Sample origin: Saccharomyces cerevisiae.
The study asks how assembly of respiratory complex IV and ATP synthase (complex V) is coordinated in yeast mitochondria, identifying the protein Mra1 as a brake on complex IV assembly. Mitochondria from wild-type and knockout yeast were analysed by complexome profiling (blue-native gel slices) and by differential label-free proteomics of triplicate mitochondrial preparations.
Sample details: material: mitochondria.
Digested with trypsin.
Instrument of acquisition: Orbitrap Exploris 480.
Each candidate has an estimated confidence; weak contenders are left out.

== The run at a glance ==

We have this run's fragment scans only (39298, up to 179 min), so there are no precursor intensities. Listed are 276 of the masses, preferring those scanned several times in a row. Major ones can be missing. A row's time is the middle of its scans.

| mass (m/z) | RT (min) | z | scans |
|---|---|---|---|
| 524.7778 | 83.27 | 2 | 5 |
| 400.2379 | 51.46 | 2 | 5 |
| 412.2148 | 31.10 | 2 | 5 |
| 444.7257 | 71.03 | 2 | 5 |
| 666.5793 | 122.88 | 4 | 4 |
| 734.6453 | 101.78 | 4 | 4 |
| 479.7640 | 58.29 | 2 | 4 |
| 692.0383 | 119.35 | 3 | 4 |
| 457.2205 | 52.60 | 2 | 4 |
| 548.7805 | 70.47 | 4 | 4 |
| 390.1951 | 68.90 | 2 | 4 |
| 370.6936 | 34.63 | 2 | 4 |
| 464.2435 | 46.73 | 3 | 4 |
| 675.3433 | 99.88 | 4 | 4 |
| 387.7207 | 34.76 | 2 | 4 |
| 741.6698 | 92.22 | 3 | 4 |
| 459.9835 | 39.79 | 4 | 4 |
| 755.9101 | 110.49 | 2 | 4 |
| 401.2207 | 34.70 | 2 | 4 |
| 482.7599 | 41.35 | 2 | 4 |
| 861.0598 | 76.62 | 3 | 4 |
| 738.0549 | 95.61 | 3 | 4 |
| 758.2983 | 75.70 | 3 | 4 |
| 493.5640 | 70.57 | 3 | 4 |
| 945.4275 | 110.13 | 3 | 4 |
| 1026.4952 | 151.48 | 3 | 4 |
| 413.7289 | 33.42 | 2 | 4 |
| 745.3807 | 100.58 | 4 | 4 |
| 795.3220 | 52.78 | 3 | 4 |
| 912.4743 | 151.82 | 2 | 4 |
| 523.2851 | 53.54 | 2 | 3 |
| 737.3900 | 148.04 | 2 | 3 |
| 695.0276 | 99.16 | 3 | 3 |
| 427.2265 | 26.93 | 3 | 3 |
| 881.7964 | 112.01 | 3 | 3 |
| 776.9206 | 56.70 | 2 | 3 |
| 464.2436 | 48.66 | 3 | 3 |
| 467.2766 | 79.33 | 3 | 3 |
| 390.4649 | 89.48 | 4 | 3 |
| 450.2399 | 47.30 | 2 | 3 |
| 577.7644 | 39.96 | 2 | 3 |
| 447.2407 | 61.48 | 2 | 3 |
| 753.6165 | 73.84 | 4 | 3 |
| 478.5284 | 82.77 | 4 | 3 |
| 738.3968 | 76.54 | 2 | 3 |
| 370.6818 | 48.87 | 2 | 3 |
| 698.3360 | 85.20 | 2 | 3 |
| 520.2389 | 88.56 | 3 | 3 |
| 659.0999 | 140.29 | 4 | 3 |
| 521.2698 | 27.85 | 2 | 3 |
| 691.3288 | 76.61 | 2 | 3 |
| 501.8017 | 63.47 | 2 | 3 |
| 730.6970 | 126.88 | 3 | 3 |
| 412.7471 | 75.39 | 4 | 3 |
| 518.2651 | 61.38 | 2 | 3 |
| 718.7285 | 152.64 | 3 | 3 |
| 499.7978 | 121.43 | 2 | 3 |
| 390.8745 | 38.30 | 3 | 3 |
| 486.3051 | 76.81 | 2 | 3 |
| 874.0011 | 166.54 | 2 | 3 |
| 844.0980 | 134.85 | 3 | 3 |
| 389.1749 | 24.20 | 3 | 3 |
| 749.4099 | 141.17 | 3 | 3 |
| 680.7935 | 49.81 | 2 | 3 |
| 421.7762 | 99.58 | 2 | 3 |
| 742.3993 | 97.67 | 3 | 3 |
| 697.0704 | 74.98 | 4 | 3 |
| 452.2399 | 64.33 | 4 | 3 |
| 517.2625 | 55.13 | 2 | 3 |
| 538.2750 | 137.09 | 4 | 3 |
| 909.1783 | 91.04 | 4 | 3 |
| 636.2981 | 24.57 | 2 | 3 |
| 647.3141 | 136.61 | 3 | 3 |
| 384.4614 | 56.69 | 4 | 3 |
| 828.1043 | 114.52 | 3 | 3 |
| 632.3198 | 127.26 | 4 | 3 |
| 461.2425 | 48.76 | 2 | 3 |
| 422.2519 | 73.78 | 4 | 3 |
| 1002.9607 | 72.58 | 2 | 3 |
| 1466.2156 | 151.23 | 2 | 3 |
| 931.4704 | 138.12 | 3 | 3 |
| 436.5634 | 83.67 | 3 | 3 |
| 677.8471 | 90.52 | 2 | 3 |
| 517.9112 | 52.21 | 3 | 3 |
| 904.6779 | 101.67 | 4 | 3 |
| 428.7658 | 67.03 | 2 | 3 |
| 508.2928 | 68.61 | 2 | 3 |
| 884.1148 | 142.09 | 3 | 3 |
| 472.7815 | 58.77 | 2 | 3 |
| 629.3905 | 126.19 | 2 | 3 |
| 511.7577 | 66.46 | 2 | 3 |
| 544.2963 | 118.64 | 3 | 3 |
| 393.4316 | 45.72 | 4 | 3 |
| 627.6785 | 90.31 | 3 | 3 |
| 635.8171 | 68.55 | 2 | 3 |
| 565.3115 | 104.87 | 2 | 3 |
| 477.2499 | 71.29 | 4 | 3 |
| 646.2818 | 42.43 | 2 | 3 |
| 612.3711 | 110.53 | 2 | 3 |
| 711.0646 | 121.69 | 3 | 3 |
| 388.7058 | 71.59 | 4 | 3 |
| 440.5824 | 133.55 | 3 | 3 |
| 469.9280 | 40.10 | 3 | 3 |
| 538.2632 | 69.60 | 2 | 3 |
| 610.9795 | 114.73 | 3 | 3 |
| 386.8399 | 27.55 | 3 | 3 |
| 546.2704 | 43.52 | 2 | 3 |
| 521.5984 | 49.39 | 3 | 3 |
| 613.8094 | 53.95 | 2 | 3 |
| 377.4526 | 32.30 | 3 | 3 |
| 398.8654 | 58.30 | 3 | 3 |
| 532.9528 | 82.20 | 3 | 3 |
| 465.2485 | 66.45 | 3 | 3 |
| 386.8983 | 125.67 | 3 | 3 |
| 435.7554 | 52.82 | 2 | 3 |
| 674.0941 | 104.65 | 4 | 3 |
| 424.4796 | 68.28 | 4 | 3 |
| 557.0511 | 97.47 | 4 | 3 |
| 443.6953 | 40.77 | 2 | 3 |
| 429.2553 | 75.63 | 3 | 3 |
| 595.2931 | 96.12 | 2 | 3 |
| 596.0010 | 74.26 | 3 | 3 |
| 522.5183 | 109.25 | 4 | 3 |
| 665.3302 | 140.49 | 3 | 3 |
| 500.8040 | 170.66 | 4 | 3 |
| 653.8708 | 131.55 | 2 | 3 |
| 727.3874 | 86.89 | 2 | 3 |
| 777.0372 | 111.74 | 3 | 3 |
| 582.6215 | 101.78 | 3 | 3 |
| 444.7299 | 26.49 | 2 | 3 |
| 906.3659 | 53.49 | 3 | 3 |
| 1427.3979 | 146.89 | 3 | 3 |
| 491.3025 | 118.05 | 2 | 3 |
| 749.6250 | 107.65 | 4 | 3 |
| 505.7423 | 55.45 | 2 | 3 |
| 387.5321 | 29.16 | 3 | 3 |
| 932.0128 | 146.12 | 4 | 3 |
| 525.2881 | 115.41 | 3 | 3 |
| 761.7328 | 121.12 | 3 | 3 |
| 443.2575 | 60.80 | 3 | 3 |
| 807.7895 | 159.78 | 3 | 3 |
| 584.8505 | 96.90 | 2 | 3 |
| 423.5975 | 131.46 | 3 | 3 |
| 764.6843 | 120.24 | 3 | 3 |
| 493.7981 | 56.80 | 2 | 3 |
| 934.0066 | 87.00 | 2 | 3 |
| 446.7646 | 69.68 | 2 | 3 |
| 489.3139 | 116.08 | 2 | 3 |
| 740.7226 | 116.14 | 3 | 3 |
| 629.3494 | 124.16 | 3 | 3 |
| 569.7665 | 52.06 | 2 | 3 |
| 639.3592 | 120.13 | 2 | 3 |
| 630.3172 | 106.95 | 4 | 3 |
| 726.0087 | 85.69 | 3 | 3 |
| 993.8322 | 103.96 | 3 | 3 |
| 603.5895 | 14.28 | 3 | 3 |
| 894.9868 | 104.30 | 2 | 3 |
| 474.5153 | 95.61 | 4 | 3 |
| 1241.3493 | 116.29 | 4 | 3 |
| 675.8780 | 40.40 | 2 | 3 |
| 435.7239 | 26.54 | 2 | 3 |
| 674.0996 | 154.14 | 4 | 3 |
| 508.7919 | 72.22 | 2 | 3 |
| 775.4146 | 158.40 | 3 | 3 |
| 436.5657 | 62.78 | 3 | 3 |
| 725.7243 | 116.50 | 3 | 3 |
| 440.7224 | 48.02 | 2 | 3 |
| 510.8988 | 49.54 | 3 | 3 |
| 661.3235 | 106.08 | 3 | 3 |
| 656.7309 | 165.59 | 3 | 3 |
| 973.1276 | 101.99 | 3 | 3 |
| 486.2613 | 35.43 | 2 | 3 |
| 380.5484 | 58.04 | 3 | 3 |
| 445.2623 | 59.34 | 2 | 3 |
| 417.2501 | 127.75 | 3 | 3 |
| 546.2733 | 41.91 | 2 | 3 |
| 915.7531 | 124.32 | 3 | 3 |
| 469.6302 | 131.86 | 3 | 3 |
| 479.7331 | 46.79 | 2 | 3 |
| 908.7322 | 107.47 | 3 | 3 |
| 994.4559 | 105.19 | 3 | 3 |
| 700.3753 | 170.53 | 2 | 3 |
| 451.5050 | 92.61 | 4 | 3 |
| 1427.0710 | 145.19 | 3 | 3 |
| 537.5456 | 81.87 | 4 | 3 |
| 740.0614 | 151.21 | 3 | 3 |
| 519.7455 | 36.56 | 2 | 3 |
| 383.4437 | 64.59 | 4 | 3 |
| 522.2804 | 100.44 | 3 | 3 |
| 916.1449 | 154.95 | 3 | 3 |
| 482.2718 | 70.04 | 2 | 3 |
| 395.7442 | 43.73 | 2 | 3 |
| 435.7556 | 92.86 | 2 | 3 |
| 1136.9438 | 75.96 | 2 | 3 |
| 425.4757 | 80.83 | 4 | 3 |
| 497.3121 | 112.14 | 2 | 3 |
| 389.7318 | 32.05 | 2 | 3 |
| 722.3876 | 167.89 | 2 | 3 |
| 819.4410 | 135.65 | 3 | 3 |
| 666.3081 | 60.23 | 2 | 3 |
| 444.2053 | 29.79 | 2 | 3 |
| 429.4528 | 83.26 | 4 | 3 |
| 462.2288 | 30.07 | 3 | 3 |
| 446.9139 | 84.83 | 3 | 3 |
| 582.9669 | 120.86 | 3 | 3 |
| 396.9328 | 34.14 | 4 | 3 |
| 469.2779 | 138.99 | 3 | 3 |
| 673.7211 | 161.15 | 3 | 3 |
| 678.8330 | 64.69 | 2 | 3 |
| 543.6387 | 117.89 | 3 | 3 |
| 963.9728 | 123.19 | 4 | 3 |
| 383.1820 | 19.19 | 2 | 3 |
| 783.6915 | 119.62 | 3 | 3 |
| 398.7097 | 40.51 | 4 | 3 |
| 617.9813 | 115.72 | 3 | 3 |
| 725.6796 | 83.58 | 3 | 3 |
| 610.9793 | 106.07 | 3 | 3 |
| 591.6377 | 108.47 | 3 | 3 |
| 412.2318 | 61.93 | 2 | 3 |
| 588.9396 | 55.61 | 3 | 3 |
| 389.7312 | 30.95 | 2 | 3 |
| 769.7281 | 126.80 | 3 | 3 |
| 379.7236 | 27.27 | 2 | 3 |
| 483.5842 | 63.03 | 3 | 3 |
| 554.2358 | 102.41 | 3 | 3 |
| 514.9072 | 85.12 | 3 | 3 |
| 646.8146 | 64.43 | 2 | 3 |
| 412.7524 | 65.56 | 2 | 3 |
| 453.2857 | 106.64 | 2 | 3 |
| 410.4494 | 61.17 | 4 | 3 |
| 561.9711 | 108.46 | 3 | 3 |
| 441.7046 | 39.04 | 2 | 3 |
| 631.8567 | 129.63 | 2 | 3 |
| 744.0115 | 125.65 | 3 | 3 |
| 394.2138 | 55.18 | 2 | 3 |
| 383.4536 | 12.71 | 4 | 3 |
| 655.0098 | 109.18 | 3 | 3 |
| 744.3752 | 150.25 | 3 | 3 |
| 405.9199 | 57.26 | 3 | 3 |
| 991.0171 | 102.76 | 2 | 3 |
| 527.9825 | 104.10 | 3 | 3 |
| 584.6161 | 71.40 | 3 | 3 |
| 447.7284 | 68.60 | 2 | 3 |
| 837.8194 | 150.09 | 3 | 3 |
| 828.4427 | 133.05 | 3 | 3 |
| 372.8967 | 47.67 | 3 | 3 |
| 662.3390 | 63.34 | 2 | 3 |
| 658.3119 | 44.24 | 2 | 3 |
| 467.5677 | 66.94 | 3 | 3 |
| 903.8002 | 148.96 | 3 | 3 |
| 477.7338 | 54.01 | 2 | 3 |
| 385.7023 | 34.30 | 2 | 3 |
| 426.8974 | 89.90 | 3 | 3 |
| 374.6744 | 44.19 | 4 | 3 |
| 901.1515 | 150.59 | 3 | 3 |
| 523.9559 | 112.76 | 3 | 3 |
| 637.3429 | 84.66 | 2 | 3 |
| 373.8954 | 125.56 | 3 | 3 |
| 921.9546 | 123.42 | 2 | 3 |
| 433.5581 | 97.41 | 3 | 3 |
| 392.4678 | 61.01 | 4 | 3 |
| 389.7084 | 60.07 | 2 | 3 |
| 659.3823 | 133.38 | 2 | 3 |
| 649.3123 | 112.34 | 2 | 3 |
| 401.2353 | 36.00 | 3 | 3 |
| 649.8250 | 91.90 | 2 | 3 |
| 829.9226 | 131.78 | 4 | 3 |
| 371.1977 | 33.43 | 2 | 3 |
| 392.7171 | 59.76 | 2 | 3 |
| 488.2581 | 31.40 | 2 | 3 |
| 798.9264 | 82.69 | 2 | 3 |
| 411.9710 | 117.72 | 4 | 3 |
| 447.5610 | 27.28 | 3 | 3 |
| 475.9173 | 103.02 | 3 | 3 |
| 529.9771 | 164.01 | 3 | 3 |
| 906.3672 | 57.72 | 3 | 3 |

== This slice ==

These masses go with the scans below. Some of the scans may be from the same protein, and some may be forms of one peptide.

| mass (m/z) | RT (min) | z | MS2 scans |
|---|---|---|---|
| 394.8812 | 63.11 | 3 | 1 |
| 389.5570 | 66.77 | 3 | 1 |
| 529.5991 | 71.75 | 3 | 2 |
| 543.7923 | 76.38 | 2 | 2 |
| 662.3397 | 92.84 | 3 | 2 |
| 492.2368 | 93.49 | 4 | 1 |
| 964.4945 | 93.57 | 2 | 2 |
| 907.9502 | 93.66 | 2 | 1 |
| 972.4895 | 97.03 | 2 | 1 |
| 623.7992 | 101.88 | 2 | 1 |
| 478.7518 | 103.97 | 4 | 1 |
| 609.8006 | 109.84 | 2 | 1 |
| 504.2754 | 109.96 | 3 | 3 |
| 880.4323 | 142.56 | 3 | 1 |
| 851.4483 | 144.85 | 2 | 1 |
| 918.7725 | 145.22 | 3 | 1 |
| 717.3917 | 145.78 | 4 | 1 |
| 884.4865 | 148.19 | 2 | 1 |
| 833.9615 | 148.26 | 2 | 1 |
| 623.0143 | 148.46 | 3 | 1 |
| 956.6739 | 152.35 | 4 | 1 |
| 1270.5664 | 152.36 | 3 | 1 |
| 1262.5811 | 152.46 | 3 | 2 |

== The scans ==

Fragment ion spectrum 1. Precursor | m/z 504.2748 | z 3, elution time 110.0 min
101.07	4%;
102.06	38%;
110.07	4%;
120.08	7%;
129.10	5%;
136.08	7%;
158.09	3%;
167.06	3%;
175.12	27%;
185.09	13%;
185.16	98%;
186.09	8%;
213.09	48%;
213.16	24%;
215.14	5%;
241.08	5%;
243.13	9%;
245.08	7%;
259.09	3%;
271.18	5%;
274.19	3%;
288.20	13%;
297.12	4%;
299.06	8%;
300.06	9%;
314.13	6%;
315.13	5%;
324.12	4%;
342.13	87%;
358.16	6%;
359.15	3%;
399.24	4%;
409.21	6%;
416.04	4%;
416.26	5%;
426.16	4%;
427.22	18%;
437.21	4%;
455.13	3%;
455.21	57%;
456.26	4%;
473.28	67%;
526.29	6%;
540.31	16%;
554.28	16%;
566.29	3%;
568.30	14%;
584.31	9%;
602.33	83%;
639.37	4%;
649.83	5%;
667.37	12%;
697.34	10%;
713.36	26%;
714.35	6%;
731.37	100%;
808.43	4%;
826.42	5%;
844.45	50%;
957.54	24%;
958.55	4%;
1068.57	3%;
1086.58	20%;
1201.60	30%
Proposed sequence: VIPDELLEEGQLR
Match confidence: very high
Source protein: Cytochrome c oxidase subunit 2 (COX2, P00410)
Annotated peaks: y6 731.37; a2 185.16; int PDE 342.13; y5 602.33; y4 473.28; int IPDE 455.21; y7 844.45; int PD 213.09; imm E 102.06; y10 1201.60; y1 175.12; y6-H2O 713.36; b2 213.16; y8 957.54; y9 1086.58; b5 554.28; int PDELL 568.30; y2 288.20; int PD-CO 185.09; b6 667.37; int PDELLE 697.34; int EL 243.13; y5-H2O 584.31; int GQ 186.09; int DE 245.08; int DEL 358.16; a5 526.29; y11²⁺ 649.83; y3 416.26; int EE-H2O 241.08; y2-NH3 271.18; int EL-CO 215.14; int EGQ 315.13; y4-NH3 456.26; int EGQ-H2O 297.12; a6 639.37; int PDE-H2O 324.12; y3-NH3 399.24; imm Q 101.07; y9-H2O 1068.57; int EE 259.09; y1-NH3 158.09

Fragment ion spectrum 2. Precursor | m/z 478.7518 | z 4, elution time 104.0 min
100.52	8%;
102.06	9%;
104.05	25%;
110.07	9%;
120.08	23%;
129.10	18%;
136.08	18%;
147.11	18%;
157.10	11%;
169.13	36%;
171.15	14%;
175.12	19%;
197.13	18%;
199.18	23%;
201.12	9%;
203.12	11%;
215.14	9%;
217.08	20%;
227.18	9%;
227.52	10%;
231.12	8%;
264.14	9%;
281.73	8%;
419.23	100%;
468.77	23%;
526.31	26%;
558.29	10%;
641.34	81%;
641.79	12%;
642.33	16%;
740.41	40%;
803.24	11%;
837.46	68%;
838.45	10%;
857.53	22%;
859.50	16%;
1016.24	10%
Proposed sequence: LLDTDTSMVVPVDTHIR
Match confidence: high
Source protein: Cytochrome c oxidase subunit 2 (COX2, P00410)
Annotated peaks: y7²⁺ 419.23; y5 641.34; y7 837.46; y6 740.41; int VP-CO 169.13; y4 526.31; imm M 104.05; y8²⁺ 468.77; a2 199.18; int DT 217.08; y1 175.12; int VP 197.13; int MV-CO 203.12; imm H 110.07; b2 227.18; int MV 231.12

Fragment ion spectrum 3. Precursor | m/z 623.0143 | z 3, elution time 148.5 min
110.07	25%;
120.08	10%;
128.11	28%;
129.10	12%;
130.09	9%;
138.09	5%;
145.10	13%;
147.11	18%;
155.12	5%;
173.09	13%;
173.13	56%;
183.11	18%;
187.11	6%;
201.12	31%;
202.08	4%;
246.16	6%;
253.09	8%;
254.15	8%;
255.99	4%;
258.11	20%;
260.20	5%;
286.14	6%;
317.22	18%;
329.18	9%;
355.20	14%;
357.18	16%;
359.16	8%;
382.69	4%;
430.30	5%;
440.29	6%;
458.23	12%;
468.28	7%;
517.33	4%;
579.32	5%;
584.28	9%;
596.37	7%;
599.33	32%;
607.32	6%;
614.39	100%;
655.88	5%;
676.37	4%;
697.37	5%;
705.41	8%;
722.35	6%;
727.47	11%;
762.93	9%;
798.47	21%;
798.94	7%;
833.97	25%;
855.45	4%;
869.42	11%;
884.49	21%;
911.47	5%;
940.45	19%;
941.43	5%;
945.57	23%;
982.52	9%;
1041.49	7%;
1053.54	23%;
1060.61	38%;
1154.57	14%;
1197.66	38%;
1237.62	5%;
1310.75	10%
Proposed sequence: VTAADVIHDFAIPSLGIK
Match confidence: very high
Source protein: Cytochrome c oxidase subunit 2 (COX2, P00410)
Annotated peaks: y6 614.39; a2 173.13; y10 1060.61; y11 1197.66; y11²⁺ 599.33; b2 201.12; y16²⁺ 833.97; imm H 110.07; y9 945.57; y17²⁺ 884.49; int AAD 258.11; y3 317.22; y1 147.11; b2-H2O 183.11; int AADV 357.18; int PSLG 355.20; int TA-CO 145.10; int TA 173.09; b5 458.23; y1-H2O 129.10; y7 727.47; y12 1310.75; imm F 120.08; y14²⁺ 762.93; y1-NH3 130.09; b3-H2O 254.15; y13²⁺ 705.41; int HD 253.09; int TAAD 359.16; y6-H2O 596.37; int PSLGI 468.28; int ADV 286.14; y4 430.30; y12²⁺ 655.88; y2 260.20; y5 517.33

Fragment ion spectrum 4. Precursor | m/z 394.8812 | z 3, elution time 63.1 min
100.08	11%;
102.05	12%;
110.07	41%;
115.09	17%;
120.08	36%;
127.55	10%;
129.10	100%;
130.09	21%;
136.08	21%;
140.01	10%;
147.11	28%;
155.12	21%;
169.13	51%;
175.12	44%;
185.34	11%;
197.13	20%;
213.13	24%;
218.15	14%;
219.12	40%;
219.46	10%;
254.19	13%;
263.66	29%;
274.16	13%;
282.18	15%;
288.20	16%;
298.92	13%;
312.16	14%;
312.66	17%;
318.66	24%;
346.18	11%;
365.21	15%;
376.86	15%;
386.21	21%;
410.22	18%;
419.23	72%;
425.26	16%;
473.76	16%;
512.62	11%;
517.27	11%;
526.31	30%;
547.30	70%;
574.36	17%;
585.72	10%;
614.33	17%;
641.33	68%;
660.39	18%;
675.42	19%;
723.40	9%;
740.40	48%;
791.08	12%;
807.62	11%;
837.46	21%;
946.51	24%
Relative to scan 2, the neutral mass is about 729.36 Da lighter. Recurring here: scan 2's y1, y4, y5, y6, y7 and y7²⁺.
Proposed sequence: M[Oxidation]VVPVDTHIR
Match confidence: very high
Source protein: Cytochrome c oxidase subunit 2 (COX2, P00410)
Annotated peaks: y7²⁺ 419.23; y5 641.33; y6 740.40; y1 175.12; imm H 110.07; a2 219.12; y4 526.31; y4²⁺ 263.66; y3²⁺ 213.13; y7 837.46; y7-H2O²⁺ 410.22; y5-NH3²⁺ 312.66; y3 425.26; y2 288.20; b3-CH4SO 282.18; int PVD 312.16; b3 346.18

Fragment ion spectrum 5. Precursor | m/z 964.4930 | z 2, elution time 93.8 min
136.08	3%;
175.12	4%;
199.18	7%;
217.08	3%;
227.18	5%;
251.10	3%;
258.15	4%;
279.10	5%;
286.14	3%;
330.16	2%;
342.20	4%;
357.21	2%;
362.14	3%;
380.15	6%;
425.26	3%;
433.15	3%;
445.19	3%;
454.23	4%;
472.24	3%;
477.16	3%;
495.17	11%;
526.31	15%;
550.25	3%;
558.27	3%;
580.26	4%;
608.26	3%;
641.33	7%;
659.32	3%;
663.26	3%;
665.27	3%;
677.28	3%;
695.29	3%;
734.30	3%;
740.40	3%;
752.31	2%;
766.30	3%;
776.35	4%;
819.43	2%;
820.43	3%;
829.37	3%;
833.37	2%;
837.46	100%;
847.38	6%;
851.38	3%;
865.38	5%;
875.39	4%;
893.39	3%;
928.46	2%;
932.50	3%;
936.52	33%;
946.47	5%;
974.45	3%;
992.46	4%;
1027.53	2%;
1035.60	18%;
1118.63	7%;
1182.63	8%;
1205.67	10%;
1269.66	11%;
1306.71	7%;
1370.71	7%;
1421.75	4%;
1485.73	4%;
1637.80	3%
Relative to scan 2, the neutral mass is about 15.99 Da heavier. The peaks in common include that scan's b2, y1, y4, y5, y6 and y7.
Proposed sequence: LLDTDTSM[Oxidation]VVPVDTHIR
Match confidence: very high
Source protein: Cytochrome c oxidase subunit 2 (COX2, P00410)
Annotated peaks: y7 837.46; y8 936.52; y9 1035.60; y4 526.31; y11 1269.66; y11-CH4SO 1205.67; y10 1182.63; y12 1370.71; a2 199.18; y10-CH4SO 1118.63; y12-CH4SO 1306.71; y5 641.33; b2 227.18; b3 342.20; b8-H2O 875.39; b9 992.46; y1 175.12; y13 1485.73; y3 425.26; b6 659.32; b8 893.39; int DT 217.08; int DTDT 433.15; b5 558.27; y7-NH3 820.43; y6 740.40; int LDTD 445.19; b9-H2O 974.45; b10-CH4SO 1027.53; int LDT 330.16; b9-CH4SO 928.46

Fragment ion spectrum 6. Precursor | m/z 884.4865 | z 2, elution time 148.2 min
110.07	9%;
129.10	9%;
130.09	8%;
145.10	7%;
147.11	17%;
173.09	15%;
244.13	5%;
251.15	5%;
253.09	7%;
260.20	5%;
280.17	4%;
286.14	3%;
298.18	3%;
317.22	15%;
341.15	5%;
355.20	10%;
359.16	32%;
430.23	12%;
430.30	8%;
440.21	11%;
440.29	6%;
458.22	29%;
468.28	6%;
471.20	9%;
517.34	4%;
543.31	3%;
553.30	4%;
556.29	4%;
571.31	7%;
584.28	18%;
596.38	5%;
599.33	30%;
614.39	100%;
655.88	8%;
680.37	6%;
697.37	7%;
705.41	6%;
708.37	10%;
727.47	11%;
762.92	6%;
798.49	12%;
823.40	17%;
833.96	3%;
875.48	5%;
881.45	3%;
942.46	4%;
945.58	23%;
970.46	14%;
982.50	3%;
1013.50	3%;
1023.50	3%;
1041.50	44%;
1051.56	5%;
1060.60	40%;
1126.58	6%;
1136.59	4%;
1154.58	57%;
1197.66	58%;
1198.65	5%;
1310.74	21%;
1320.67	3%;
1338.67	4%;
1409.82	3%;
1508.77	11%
Relative to scan 3, this peptide measures about 99.06 Da lighter. Recurring here: that scan's y10, y11, y11²⁺, y12, y12²⁺, y13²⁺, y14²⁺ and y16²⁺. Moved by the same mass: that scan's b5 to 359.16 (b4 here).
Proposed sequence: TAADVIHDFAIPSLGIK
Match confidence: very high
Source protein: Cytochrome c oxidase subunit 2 (COX2, P00410)
Annotated peaks: y6 614.39; y11 1197.66; b11 1154.58; b10 1041.50; y10 1060.60; b4 359.16; y11²⁺ 599.33; b5 458.22; y9 945.58; y12 1310.74; b8 823.40; y1 147.11; y3 317.22; b2 173.09; b9 970.46; a5 430.23; b5-H2O 440.21; y7 727.47; b15 1508.77; b7 708.37; int PSLG 355.20; int HDFA 471.20; y1-H2O 129.10; imm H 110.07; y4 430.30; y1-NH3 130.09; y12²⁺ 655.88; b6 571.31; int HD 253.09; a2 145.10; int PSLGI 468.28; y14²⁺ 762.92; y13²⁺ 705.41; a11 1126.58; a7 680.37; y6-H2O 596.38; b3 244.13; b4-H2O 341.15; precursor-H2O²⁺ 875.48; int IH 251.15; y2 260.20; y5 517.34; b13 1338.67; int IPS-H2O 280.17; b6-H2O 553.30; y16²⁺ 833.96; a10 1013.50; a6 543.31; int IPS 298.18; int ADV 286.14; y13 1409.82

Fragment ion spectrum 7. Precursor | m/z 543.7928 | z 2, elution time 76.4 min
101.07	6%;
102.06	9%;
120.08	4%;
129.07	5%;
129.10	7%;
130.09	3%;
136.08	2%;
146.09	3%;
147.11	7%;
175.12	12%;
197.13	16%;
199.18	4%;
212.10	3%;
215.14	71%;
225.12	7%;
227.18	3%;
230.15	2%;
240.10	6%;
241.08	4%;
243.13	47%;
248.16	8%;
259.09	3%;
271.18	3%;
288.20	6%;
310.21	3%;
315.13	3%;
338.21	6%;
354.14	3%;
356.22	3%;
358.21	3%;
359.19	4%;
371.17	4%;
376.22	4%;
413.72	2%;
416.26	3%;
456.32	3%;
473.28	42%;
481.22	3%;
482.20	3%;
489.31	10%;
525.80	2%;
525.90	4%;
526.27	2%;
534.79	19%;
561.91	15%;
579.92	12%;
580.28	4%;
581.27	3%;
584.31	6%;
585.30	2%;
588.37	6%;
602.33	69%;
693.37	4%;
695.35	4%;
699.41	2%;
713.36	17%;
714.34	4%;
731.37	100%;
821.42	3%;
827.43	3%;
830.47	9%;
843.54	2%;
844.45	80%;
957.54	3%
Compared with scan 1, the neutral mass is about 424.23 Da lighter. Recurring here: scan 1's y1, y2, y3, y4, y5, y6, y7 and y8. Shifted by that mass: that scan's b6 to 243.13 (b2 here).
Proposed sequence: ELLEEGQLR
Match confidence: very high
Source protein: Cytochrome c oxidase subunit 2 (COX2, P00410)
Annotated peaks: y6 731.37; y7 844.45; a2 215.14; y5 602.33; b2 243.13; y4 473.28; precursor-H2O²⁺ 534.79; y6-H2O 713.36; y1 175.12; a1 102.06; b2-H2O 225.12; y5-H2O 584.31; imm Q 101.07; b3-H2O 338.21; y2 288.20; y6-NH3 714.34; int EE-H2O 241.08; int LL-CO 199.18; int EE 259.09; y3 416.26; y2-NH3 271.18; b3 356.22; int LL 227.18; y8 957.54; int EGQ 315.13; y7-NH3 827.43; y5-NH3 585.30; y7-H2O²⁺ 413.72

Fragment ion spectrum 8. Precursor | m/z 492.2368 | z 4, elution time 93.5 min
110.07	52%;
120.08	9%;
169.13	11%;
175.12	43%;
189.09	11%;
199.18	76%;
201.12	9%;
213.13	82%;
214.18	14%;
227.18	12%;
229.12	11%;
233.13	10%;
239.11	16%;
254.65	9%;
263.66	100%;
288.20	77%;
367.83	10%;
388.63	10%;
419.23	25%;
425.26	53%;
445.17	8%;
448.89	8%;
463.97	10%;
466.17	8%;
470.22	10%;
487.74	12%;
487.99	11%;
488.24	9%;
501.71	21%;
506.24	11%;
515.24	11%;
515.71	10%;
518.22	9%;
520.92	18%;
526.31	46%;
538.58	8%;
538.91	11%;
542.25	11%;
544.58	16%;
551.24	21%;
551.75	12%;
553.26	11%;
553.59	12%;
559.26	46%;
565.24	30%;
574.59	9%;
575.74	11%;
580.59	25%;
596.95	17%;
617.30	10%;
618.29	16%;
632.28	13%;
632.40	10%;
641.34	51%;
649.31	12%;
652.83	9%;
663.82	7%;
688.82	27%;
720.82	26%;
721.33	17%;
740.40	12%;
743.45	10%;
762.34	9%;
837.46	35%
Proposed sequence: unassigned

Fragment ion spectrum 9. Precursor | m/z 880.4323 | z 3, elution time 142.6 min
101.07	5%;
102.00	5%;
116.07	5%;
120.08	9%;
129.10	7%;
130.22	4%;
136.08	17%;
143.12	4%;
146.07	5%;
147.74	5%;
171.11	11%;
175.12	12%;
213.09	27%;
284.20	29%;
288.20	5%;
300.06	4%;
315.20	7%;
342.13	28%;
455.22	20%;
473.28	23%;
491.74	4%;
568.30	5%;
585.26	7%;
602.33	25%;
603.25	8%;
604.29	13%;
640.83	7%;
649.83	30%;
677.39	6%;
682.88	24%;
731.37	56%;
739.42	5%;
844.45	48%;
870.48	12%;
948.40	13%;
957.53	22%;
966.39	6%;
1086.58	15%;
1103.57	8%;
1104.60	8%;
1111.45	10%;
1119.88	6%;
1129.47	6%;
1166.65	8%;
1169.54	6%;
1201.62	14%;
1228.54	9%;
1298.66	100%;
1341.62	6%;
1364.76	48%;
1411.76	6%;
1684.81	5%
Compared with scan 1, the neutral mass is about 1128.47 Da heavier. Recurring here: scan 1's y4, y5, y6, y7, y8, y9, y10 and y11²⁺. Moved by the same mass: scan 1's b2 to 1341.62 (b12 here).
Proposed sequence: SGETVEFESYVIPDELLEEGQLR
Match confidence: very high
Source protein: Cytochrome c oxidase subunit 2 (COX2, P00410)
Annotated peaks: y11 1298.66; y6 731.37; y7 844.45; y11²⁺ 649.83; int PDE 342.13; int PD 213.09; y5 602.33; y4 473.28; y8 957.53; int IPDE 455.22; imm Y 136.08; y9 1086.58; y10 1201.62; b9-H2O 948.40; y1 175.12; b10-H2O 1111.45; b11 1228.54; imm F 120.08; y11-H2O²⁺ 640.83; b6-H2O 585.26; b12 1341.62; y12 1411.76; b10 1129.47; b9 966.39; int PDELL 568.30; imm Q 101.07; y2 288.20

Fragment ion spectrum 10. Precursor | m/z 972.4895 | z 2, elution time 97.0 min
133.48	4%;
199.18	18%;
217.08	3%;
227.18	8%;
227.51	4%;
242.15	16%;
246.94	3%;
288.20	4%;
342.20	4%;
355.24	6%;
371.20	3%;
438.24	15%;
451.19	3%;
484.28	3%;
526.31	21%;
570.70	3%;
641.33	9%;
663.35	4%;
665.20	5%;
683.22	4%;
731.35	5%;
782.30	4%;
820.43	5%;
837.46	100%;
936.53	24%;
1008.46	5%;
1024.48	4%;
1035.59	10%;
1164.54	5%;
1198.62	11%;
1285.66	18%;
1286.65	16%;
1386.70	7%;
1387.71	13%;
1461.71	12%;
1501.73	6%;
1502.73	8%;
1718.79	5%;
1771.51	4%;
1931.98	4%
Relative to scan 2, the neutral mass is about 31.99 Da heavier. Recurring here: scan 2's b2, y4, y5 and y7.
Proposed sequence: LLDTDTSM[Dioxidation]VVPVDTHIR
Match confidence: high
Source protein: Cytochrome c oxidase subunit 2 (COX2, P00410)
Annotated peaks: y7 837.46; y8 936.53; y4 526.31; y11 1285.66; a2 199.18; y10 1198.62; y9 1035.59; y5 641.33; b2 227.18; y13 isotope 1502.73; y12 1386.70; y13 1501.73; y7-NH3 820.43; b9 1008.46; b3 342.20; int PVDTHI 663.35; y2 288.20; int DT 217.08

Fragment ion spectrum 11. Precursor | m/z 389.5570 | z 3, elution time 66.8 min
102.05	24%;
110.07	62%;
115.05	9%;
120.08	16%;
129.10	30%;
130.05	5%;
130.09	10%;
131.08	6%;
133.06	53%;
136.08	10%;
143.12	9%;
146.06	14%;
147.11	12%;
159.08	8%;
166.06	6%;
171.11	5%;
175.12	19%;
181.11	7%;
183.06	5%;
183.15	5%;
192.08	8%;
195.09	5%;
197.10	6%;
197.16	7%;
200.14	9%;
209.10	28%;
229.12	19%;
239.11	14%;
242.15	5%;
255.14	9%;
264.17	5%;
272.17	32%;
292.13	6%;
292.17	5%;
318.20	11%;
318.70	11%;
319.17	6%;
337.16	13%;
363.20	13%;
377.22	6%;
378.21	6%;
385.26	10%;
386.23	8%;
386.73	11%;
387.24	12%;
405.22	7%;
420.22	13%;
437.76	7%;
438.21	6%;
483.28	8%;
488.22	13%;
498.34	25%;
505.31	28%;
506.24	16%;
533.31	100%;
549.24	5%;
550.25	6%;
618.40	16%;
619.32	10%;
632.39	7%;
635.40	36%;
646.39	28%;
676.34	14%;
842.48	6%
Proposed sequence: NPIAYK[Carbamidomethyl]YIK
Match confidence: very low
Source protein: Cytochrome c oxidase subunit 2 (COX2, P00410), if the peptide is right
Annotated peaks: y1-H2O 129.10; y1 147.11; imm Y 136.08; y1-NH3 130.09; y5²⁺ 386.23; y6 842.48; b4-H2O 378.21

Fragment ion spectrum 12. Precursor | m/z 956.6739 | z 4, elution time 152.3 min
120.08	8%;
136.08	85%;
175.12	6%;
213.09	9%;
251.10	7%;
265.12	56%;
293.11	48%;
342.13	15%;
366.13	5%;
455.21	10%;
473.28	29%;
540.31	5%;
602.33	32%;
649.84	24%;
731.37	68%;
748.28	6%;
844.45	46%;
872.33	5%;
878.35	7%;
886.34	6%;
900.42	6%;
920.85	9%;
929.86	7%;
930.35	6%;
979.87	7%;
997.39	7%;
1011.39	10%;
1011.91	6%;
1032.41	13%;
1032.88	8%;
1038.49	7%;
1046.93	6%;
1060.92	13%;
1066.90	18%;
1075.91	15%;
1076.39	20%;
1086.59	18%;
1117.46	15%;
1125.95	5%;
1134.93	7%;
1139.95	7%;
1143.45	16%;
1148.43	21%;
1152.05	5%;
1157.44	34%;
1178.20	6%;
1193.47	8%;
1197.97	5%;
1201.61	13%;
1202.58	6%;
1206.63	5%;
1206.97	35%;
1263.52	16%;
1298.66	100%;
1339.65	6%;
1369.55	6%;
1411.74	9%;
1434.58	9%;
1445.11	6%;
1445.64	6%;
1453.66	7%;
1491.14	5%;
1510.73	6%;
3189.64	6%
Proposed sequence: YEYSDFINDSGETVEFESYVIPDELLEEGQLR plus a calcium ion in place of two protons (+37.947 Da), site not determined
Match confidence: low
Source protein: Cytochrome c oxidase subunit 2 (COX2, P00410), if the peptide is right
Annotated peaks: y11 1298.66; imm Y 136.08; y6 731.37; a2 265.12; b2 293.11; y7 844.45; y5 602.33; y4 473.28; y11²⁺ 649.84; y9 1086.59; int PDE 342.13; y10 1201.61; int IPDE 455.21; int PD 213.09; y12 1411.74; imm F 120.08; y25²⁺ 1453.66; int YS 251.10; y1 175.12; y20²⁺ 1202.58; y19²⁺ 1152.05; int YSD 366.13

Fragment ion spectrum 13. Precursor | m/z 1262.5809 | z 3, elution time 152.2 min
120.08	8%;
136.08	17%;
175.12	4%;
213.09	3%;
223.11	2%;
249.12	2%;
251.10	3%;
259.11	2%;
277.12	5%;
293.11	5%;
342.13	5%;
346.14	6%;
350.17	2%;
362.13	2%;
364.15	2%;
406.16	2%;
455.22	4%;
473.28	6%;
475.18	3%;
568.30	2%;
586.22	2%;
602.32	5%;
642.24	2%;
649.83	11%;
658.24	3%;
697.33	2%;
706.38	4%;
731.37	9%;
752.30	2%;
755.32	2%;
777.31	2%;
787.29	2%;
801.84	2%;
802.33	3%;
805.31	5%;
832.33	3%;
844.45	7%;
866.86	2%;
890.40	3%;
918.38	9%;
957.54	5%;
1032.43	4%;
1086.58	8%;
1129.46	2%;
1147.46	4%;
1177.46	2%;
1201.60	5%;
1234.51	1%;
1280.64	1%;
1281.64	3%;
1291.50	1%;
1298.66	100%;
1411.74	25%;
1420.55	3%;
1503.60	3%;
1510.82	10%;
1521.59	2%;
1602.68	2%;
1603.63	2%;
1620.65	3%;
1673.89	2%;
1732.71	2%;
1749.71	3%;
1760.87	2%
Relative to scan 9, the neutral mass is about 1146.45 Da heavier. The peaks in common include that scan's y6, y7, y8, y9, y10, y11, y11²⁺ and y12.
Proposed sequence: YEYSDFINDSGETVEFESYVIPDELLEEGQLR
Match confidence: very high
Source protein: Cytochrome c oxidase subunit 2 (COX2, P00410)
Annotated peaks: y11 1298.66; y12 1411.74; imm Y 136.08; y11²⁺ 649.83; y13 1510.82; b7 918.38; y6 731.37; y9 1086.58; imm F 120.08; y7 844.45; y4 473.28; int FES-H2O 346.14; int PDE 342.13; y8 957.54; b6 805.31; y10 1201.60; y5 602.32; int EF 277.12; b2 293.11; y12²⁺ 706.38; b8 1032.43; y1 175.12; b9 1147.46; int IPDE 455.22; b5 658.24; b12 1420.55; b15 1749.71; b14 1620.65; int YS 251.10; a7 890.40; int PD 213.09; b13-H2O 1503.60; y11-NH3 1281.64; int SYV 350.17; b14-H2O 1602.68; int FES 364.15; int EF-CO 249.12; y14 1673.89; b6-H2O 787.29; int PDELL 568.30; a6 777.31; int YS-CO 223.11; int EF-H2O 259.11; y15 1760.87; b14-NH3 1603.63; b13 1521.59; int EFE 406.16; b15-NH3 1732.71; b9-H2O 1129.46; y11-H2O 1280.64; b10 1234.51; b11 1291.50

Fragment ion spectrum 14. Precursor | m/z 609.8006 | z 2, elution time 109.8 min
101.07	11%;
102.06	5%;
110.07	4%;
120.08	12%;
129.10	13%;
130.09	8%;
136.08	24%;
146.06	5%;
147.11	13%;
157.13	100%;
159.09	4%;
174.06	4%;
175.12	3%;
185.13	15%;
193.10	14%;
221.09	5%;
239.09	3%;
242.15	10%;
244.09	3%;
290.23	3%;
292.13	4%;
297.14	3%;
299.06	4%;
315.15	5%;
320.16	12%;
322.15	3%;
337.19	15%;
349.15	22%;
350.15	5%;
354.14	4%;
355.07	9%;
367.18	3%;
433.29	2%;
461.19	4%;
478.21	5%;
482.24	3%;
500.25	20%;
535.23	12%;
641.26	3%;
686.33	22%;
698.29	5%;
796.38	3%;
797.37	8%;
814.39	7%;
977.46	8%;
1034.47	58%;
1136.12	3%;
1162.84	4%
Proposed sequence: AIGYQWYW[Trp->Kynurenin]K
Match confidence: high
Source protein: Cytochrome c oxidase subunit 2 (COX2, P00410)
Annotated peaks: a2 157.13; y7 1034.47; imm Y 136.08; y4 686.33; int GYQ 349.15; y3 500.25; b2 185.13; y2 337.19; int GY-CO 193.10; y1 147.11; y1-H2O 129.10; int GYQW 535.23; y2-NH3 320.16; imm Q 101.07; b3 242.15; y5-NH3 797.37; y1-NH3 130.09; y6 977.46; y5 814.39; int GY 221.09; int WY 350.15; int YQW 478.21; int QW 315.15; int YQ 292.13; imm W 159.09; int YW[Trp->Kynurenin] 354.14; y3-H2O 482.24; int WY-CO 322.15

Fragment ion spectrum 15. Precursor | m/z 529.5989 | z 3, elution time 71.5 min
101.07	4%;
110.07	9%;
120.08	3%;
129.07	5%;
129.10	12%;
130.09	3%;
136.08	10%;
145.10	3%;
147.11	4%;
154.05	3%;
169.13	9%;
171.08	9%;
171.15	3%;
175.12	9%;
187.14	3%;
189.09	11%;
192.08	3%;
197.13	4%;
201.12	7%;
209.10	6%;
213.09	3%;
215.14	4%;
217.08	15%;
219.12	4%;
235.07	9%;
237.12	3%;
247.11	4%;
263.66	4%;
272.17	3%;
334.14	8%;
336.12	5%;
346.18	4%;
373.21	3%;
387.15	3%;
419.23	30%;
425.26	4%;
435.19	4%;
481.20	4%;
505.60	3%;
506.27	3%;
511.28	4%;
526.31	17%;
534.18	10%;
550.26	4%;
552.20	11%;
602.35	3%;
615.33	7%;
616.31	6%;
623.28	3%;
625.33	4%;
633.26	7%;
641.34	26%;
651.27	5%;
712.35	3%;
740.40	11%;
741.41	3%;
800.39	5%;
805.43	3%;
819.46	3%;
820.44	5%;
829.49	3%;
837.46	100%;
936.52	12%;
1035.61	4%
Against scan 5, this peptide measures about 341.20 Da lighter. Recurring here: scan 5's y1, y3, y4, y5, y6, y7 and y8. Moved by the same mass: scan 5's b5 to 217.08 (b2 here), b8 to 552.20 (b5 here), b9 to 651.27 (b6 here).
Proposed sequence: TDTSM[Oxidation]VVPVDTHIR
Match confidence: very high
Source protein: Cytochrome c oxidase subunit 2 (COX2, P00410)
Annotated peaks: y7 837.46; y7²⁺ 419.23; y5 641.34; y4 526.31; b2 217.08; y8 936.52; a2 189.09; b5 552.20; y6 740.40; b5-H2O 534.18; int SM[Oxidation] 235.07; int VP-CO 169.13; y1 175.12; imm H 110.07; int SM[Oxidation]V 334.14; b6-H2O 633.26; b6 651.27; int TSM[Oxidation] 336.12; y7-NH3 820.44; int VP 197.13; int M[Oxidation]V-CO 219.12; int M[Oxidation]V 247.11; y4²⁺ 263.66; int M[Oxidation]VV 346.18; int TSM[Oxidation]V 435.19; y3 425.26; int PVDTH 550.26; b4-H2O 387.15; y7-H2O 819.46

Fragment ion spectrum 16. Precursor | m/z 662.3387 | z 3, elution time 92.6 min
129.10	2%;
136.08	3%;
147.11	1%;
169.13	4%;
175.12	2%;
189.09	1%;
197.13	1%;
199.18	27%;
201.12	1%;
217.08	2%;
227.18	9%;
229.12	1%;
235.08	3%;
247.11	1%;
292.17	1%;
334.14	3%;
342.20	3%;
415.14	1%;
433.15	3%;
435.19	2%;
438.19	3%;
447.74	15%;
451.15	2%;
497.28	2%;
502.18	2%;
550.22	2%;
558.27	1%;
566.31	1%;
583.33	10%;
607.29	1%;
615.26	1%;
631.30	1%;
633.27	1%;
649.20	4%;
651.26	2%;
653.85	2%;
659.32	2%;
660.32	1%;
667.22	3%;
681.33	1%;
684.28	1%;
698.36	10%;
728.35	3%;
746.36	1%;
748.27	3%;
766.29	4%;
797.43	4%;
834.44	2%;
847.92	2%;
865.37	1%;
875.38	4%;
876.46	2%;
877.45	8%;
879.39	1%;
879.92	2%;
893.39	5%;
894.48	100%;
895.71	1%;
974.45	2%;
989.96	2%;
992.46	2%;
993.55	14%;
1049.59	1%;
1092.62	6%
Relative to scan 5, this peptide measures about 57.02 Da heavier. The peaks in common include that scan's b2, b3, b5, b6, b8, b9 and y1. Moved by the same mass: that scan's y4 to 583.33, y5 to 698.36, y6 to 797.43, y7 to 894.48, y8 to 993.55.
Proposed sequence: LLDTDTSM[Oxidation]VVPVDTH[Carbamidomethyl]IR
Match confidence: moderate
Source protein: Cytochrome c oxidase subunit 2 (COX2, P00410), if the peptide is right
Annotated peaks: y7 894.48; a2 199.18; y7²⁺ 447.74; y8 993.55; y4 583.33; y5 698.36; b2 227.18; y7-NH3 877.45; y9 1092.62; b8 893.39; y6 797.43; b8-H2O 875.38; int VP-CO 169.13; b3 342.20; b7-H2O 728.35; int SM[Oxidation]V 334.14; int SM[Oxidation] 235.08; y15²⁺ 879.92; int DT 217.08; int TSM[Oxidation]V 435.19; int DTSM[Oxidation] 451.15; y1 175.12; b9-H2O 974.45; b9 992.46; b6 659.32; y15-CH4SO²⁺ 847.92; y8²⁺ 497.28; int LD 229.12; int VP 197.13; int LD-CO 201.12; y5-NH3 681.33; b7 746.36; int PVDTH[Carbamidomethyl] 607.29; b5 558.27; int M[Oxidation]V 247.11; y4²⁺ 292.17; int TS 189.09; y4-NH3 566.31

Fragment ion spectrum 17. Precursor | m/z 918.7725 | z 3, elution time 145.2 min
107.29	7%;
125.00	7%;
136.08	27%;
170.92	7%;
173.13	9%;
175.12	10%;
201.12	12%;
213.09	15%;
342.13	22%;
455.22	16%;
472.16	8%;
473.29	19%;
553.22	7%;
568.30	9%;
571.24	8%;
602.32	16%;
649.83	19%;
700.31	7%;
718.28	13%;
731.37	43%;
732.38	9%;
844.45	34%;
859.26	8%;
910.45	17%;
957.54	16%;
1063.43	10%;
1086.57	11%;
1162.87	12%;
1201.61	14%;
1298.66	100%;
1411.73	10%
Compared with scan 9, this peptide measures about 115.02 Da heavier. Recurring here: scan 9's y5, y6, y7, y8, y9, y10, y11 and y11²⁺.
Proposed sequence: DSGETVEFESYVIPDELLEEGQLR
Match confidence: high
Source protein: Cytochrome c oxidase subunit 2 (COX2, P00410)
Annotated peaks: y11 1298.66; y6 731.37; y7 844.45; imm Y 136.08; int PDE 342.13; y11²⁺ 649.83; y4 473.29; y8 957.54; y5 602.32; int PD 213.09; y10 1201.61; b7 718.28; int TV 201.12; y9 1086.57; y12 1411.73; b10-H2O 1063.43; y1 175.12; int TV-CO 173.13; int PDELL 568.30; b6-H2O 571.24; b5-H2O 472.16

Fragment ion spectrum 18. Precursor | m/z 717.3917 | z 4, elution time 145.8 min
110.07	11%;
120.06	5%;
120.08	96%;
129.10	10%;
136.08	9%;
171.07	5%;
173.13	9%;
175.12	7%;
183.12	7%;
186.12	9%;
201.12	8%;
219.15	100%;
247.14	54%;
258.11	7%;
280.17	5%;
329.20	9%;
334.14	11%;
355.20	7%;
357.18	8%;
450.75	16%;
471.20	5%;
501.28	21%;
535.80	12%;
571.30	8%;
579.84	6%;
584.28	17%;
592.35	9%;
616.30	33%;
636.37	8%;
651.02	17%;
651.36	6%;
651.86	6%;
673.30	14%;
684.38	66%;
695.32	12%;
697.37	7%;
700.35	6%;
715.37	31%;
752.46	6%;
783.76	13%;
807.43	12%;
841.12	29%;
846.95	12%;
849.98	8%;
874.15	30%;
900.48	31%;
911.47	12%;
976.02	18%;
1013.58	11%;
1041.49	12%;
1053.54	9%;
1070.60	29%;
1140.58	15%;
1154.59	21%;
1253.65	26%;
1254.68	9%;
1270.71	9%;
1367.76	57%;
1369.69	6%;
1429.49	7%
Proposed sequence: FVVTAADVIHDFAIPSLGIK[Carbamidomethyl]VDATPGR
Match confidence: high
Source protein: Cytochrome c oxidase subunit 2 (COX2, P00410)
Annotated peaks: a2 219.15; imm F 120.08; y13²⁺ 684.38; y13 1367.76; b2 247.14; y6 616.30; y8 900.48; y7 715.37; y25³⁺ 874.15; y24³⁺ 841.12; y10 1070.60; y5 501.28; y18²⁺ 976.02; y18³⁺ 651.02; y8²⁺ 450.75; y22³⁺ 783.76; y23³⁺ 807.43; y10²⁺ 535.80; imm H 110.07; y9 1013.58; int DFA 334.14; y11²⁺ 592.35; y3 329.20; int VT-CO 173.13; y12 1270.71; int AADV 357.18; y16²⁺ 849.98; int VT 201.12; int PSLG 355.20; y1 175.12; y7-H2O 697.37; int AAD 258.11; int HDFA 471.20

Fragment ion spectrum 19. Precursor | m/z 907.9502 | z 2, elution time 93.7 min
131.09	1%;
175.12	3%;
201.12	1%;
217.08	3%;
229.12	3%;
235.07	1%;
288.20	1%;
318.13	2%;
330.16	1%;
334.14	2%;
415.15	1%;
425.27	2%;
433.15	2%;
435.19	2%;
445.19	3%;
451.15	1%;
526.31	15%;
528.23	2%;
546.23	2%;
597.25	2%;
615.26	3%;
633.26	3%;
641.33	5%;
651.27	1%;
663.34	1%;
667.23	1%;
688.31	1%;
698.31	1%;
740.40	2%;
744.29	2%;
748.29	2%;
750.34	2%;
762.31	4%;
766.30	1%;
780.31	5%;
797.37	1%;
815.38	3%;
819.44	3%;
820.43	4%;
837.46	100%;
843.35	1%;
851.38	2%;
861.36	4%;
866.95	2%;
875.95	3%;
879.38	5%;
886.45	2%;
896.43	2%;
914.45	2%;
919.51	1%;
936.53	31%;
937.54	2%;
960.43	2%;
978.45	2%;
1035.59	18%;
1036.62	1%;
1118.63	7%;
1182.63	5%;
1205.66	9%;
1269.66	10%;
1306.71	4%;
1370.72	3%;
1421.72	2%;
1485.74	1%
Compared with scan 5, this peptide measures about 113.09 Da lighter. The peaks in common include scan 5's y6, y7, y8, y9, y10, y11, y12 and y13. Shifted by that mass: that scan's b3 to 229.12 (b2 here), b5 to 445.19 (b4 here), b6 to 546.23 (b5 here), b8 to 780.31 (b7 here), b9 to 879.38 (b8 here).
Proposed sequence: LDTDTSM[Oxidation]VVPVDTHIR
Match confidence: very high
Source protein: Cytochrome c oxidase subunit 2 (COX2, P00410)
Annotated peaks: y7 837.46; y8 936.53; y9 1035.59; y4 526.31; y11 1269.66; y11-CH4SO 1205.66; y10-CH4SO 1118.63; y10 1182.63; b8 879.38; y5 641.33; b7 780.31; b8-H2O 861.36; b7-H2O 762.31; y7-NH3 820.43; y12-CH4SO 1306.71; precursor-CH4SO²⁺ 875.95; y1 175.12; b2 229.12; y12 1370.72; b6-H2O 615.26; y7-H2O 819.44; int DT 217.08; b8-CH4SO 815.38; b4 445.19; b5 546.23; int SM[Oxidation]V 334.14; b9-H2O 960.43; y6 740.40; b9 978.45; int TSM[Oxidation]V 435.19; b9-CH4SO 914.45; b5-H2O 528.23; y3 425.27; int TDT 318.13; a8 851.38; int PVDTHI 663.34; a2 201.12; y8-NH3 919.51; y13 1485.74; y2 288.20; int SM[Oxidation] 235.07

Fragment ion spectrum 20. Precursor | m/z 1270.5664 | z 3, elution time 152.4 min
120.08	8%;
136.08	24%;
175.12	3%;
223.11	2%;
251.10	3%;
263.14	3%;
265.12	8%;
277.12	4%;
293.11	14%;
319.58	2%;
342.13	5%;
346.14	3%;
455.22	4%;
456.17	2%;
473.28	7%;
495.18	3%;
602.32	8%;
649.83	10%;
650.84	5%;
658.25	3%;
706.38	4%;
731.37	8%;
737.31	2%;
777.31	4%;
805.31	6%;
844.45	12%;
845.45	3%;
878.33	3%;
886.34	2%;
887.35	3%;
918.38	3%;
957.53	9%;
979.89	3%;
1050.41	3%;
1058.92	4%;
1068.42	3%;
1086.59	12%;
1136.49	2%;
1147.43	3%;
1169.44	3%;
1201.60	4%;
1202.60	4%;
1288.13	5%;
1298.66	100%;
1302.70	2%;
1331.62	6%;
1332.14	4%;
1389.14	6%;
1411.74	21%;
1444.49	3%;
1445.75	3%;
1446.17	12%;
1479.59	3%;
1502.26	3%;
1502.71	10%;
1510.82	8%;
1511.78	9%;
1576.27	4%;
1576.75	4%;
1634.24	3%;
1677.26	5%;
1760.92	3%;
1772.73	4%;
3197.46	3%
Compared with scan 13, the neutral mass is about 23.96 Da heavier. Recurring here: that scan's y8, y9, y10, y11, y11²⁺, y12, y12²⁺ and y13. Shifted by that mass: that scan's b12 to 1444.49.
Proposed sequence: YEYSDFINDSGETVEFESYVIPDELLEEGQLR, carrying an aluminium ion in place of three protons (+23.958 Da) at an undetermined site
Match confidence: high
Source protein: Cytochrome c oxidase subunit 2 (COX2, P00410)
Annotated peaks: y11 1298.66; imm Y 136.08; y12 1411.74; b2 293.11; y7 844.45; y9 1086.59; y11²⁺ 649.83; y8 957.53; y5 602.32; y13 1510.82; a2 265.12; y6 731.37; imm F 120.08; y4 473.28; b6 805.31; int PDE 342.13; a6 777.31; y12²⁺ 706.38; y23²⁺ 1332.14; y10 isotope 1202.60; int EF 277.12; y27²⁺ 1576.75; y10 1201.60; int IPDE 455.22; b5 658.25; y1 175.12; y15 1760.92; int YS 251.10; b12 1444.49; b7 918.38; int YV 263.14; y28²⁺ 1634.24; b3 456.17; int YS-CO 223.11

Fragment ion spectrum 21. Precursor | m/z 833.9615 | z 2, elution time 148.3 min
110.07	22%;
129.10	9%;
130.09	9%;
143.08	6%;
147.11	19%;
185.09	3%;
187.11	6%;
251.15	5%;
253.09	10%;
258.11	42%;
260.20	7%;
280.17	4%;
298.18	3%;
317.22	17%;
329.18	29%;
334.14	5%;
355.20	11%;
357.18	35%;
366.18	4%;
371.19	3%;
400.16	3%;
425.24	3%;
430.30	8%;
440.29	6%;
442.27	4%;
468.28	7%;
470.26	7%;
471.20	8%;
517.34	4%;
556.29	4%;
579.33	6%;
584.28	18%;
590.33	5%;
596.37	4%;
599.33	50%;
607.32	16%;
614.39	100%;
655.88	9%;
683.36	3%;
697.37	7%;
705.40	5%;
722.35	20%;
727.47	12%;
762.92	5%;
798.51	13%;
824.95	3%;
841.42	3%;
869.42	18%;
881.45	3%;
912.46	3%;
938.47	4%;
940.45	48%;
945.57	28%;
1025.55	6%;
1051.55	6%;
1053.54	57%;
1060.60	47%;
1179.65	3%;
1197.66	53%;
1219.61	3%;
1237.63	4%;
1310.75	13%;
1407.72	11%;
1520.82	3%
Compared with scan 6, this peptide measures about 101.05 Da lighter. Shared peaks include scan 6's y7, y9, y10, y11, y11²⁺, y12, y12²⁺ and y14²⁺. Shifted by that mass: scan 6's b3 to 143.08 (b2 here), b4 to 258.11 (b3 here), b5 to 357.18 (b4 here), b6 to 470.26 (b5 here), b7 to 607.32 (b6 here).
Proposed sequence: AADVIHDFAIPSLGIK
Match confidence: very high
Source protein: Cytochrome c oxidase subunit 2 (COX2, P00410)
Annotated peaks: y6 614.39; b10 1053.54; y11 1197.66; y11²⁺ 599.33; b9 940.45; y10 1060.60; b3 258.11; b4 357.18; a4 329.18; y9 945.57; imm H 110.07; b7 722.35; y1 147.11; b8 869.42; y3 317.22; b6 607.32; y8 798.51; y12 1310.75; y7 727.47; int PSLG 355.20; b14 1407.72; int HD 253.09; y12²⁺ 655.88; y1-H2O 129.10; y1-NH3 130.09; int HDFA 471.20; y4 430.30; int PSLGI 468.28; b5 470.26; y2 260.20; a6 579.33; a10 1025.55; b2 143.08; int IH 251.15; y14²⁺ 762.92; int DFA 334.14; y11-H2O²⁺ 590.33; int IHD 366.18; a5 442.27; y6-H2O 596.37; b12 1237.63; y5 517.34; int IPS-H2O 280.17; a8 841.42; int IPS 298.18; int HDF 400.16; a9 912.46; precursor-H2O²⁺ 824.95; y11-H2O 1179.65; int PS 185.09; b12-H2O 1219.61; b15 1520.82

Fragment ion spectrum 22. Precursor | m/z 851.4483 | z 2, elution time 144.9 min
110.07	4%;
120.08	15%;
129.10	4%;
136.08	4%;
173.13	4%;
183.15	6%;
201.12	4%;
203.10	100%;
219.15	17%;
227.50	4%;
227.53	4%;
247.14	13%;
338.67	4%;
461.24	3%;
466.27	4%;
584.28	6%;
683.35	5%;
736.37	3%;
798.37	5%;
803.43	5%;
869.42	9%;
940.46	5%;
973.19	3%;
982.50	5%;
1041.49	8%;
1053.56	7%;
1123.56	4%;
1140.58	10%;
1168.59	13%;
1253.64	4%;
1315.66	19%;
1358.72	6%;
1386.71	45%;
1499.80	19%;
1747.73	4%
Proposed sequence: FVVTAADVIHDFAIPS
Match confidence: moderate
Source protein: Cytochrome c oxidase subunit 2 (COX2, P00410), if the peptide is right
Annotated peaks: y2 203.10; b13 1386.71; b12 1315.66; b14 1499.80; a2 219.15; imm F 120.08; b11 1168.59; b2 247.14; b10 1053.56; b8 803.43; int VT-CO 173.13; int VT 201.12; imm H 110.07

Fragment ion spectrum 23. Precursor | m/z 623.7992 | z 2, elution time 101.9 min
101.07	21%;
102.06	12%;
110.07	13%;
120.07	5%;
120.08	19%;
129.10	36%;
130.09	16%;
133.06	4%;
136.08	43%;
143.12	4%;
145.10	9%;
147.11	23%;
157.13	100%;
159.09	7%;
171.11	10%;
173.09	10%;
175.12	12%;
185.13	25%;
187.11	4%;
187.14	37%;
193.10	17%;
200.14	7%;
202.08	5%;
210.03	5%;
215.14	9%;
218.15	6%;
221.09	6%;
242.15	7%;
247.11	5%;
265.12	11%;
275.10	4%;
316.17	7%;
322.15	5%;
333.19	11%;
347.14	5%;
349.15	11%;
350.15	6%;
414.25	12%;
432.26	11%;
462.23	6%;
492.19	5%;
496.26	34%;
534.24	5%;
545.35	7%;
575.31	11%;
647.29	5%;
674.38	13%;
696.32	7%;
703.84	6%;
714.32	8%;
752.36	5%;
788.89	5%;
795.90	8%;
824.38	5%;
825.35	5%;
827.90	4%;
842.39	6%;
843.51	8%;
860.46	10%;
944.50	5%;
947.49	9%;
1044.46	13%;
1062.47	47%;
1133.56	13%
Against scan 14, the neutral mass is about 28.00 Da heavier. The peaks in common include scan 14's b2, b3 and y1. Shifted by that mass: scan 14's y4 to 714.32, y5 to 842.39, y7 to 1062.47.
Proposed sequence: AIGYQW[Dioxidation]YWK
Match confidence: high
Source protein: Cytochrome c oxidase subunit 2 (COX2, P00410)
Annotated peaks: a2 157.13; y7 1062.47; imm Y 136.08; y1-H2O 129.10; y3 496.26; b2 185.13; y1 147.11; imm Q 101.07; int GY-CO 193.10; y1-NH3 130.09; y2 333.19; y4-NH3²⁺ 349.15; int IG 171.11; y4 714.32; y2-NH3 316.17; b3 242.15; y4-H2O 696.32; imm W 159.09; int YW 350.15; y5 842.39; int GY 221.09; int QW[Dioxidation] 347.14; int YW-CO 322.15; int IG-CO 143.12

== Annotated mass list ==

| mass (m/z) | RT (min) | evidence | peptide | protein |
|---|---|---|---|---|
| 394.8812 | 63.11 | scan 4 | M[Oxidation]VVPVDTHIR | COX2 |
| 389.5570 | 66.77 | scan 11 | NPIAYK[Carbamidomethyl]YIK (only a guess) | COX2, if the peptide is right |
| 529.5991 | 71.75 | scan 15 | TDTSM[Oxidation]VVPVDTHIR | COX2 |
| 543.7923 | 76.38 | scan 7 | ELLEEGQLR | COX2 |
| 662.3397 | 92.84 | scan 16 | LLDTDTSM[Oxidation]VVPVDTH[Carbamidomethyl]IR (uncertain) | COX2, if the peptide is right |
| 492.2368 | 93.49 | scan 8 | unassigned | - |
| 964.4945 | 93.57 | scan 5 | LLDTDTSM[Oxidation]VVPVDTHIR | COX2 |
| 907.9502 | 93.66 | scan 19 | LDTDTSM[Oxidation]VVPVDTHIR | COX2 |
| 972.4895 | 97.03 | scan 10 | LLDTDTSM[Dioxidation]VVPVDTHIR | COX2 |
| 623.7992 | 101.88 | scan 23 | AIGYQW[Dioxidation]YWK | COX2 |
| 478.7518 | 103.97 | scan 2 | LLDTDTSMVVPVDTHIR | COX2 |
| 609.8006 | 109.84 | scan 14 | AIGYQWYW[Trp->Kynurenin]K | COX2 |
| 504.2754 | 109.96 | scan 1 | VIPDELLEEGQLR | COX2 |
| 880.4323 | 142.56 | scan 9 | SGETVEFESYVIPDELLEEGQLR | COX2 |
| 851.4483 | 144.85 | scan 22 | FVVTAADVIHDFAIPS (uncertain) | COX2, if the peptide is right |
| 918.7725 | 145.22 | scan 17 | DSGETVEFESYVIPDELLEEGQLR | COX2 |
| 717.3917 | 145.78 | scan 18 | FVVTAADVIHDFAIPSLGIK[Carbamidomethyl]VDATPGR | COX2 |
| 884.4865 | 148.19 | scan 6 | TAADVIHDFAIPSLGIK | COX2 |
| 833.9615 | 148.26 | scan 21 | AADVIHDFAIPSLGIK | COX2 |
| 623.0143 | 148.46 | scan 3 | VTAADVIHDFAIPSLGIK | COX2 |
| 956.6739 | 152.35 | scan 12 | YEYSDFINDSGETVEFESYVIPDELLEEGQLR and a calcium ion in place of two protons (+37.947 Da), position not fixed by the fragments (only a guess) | COX2, if the peptide is right |
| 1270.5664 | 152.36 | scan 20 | YEYSDFINDSGETVEFESYVIPDELLEEGQLR plus an aluminium ion in place of three protons (+23.958 Da), site not determined | COX2 |
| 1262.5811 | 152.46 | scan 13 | YEYSDFINDSGETVEFESYVIPDELLEEGQLR | COX2 |

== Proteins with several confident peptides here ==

- Scans 1, 2, 3, 4, 5, 6, 7, 9, 10, 13, 14, 15, 17, 18, 19, 20, 21 and 23: 14 peptides of Cytochrome c oxidase subunit 2 (COX2, P00410). These scans cover residues 119-203 of its 251 residues. Scans 11, 12, 16 and 22 may belong here too.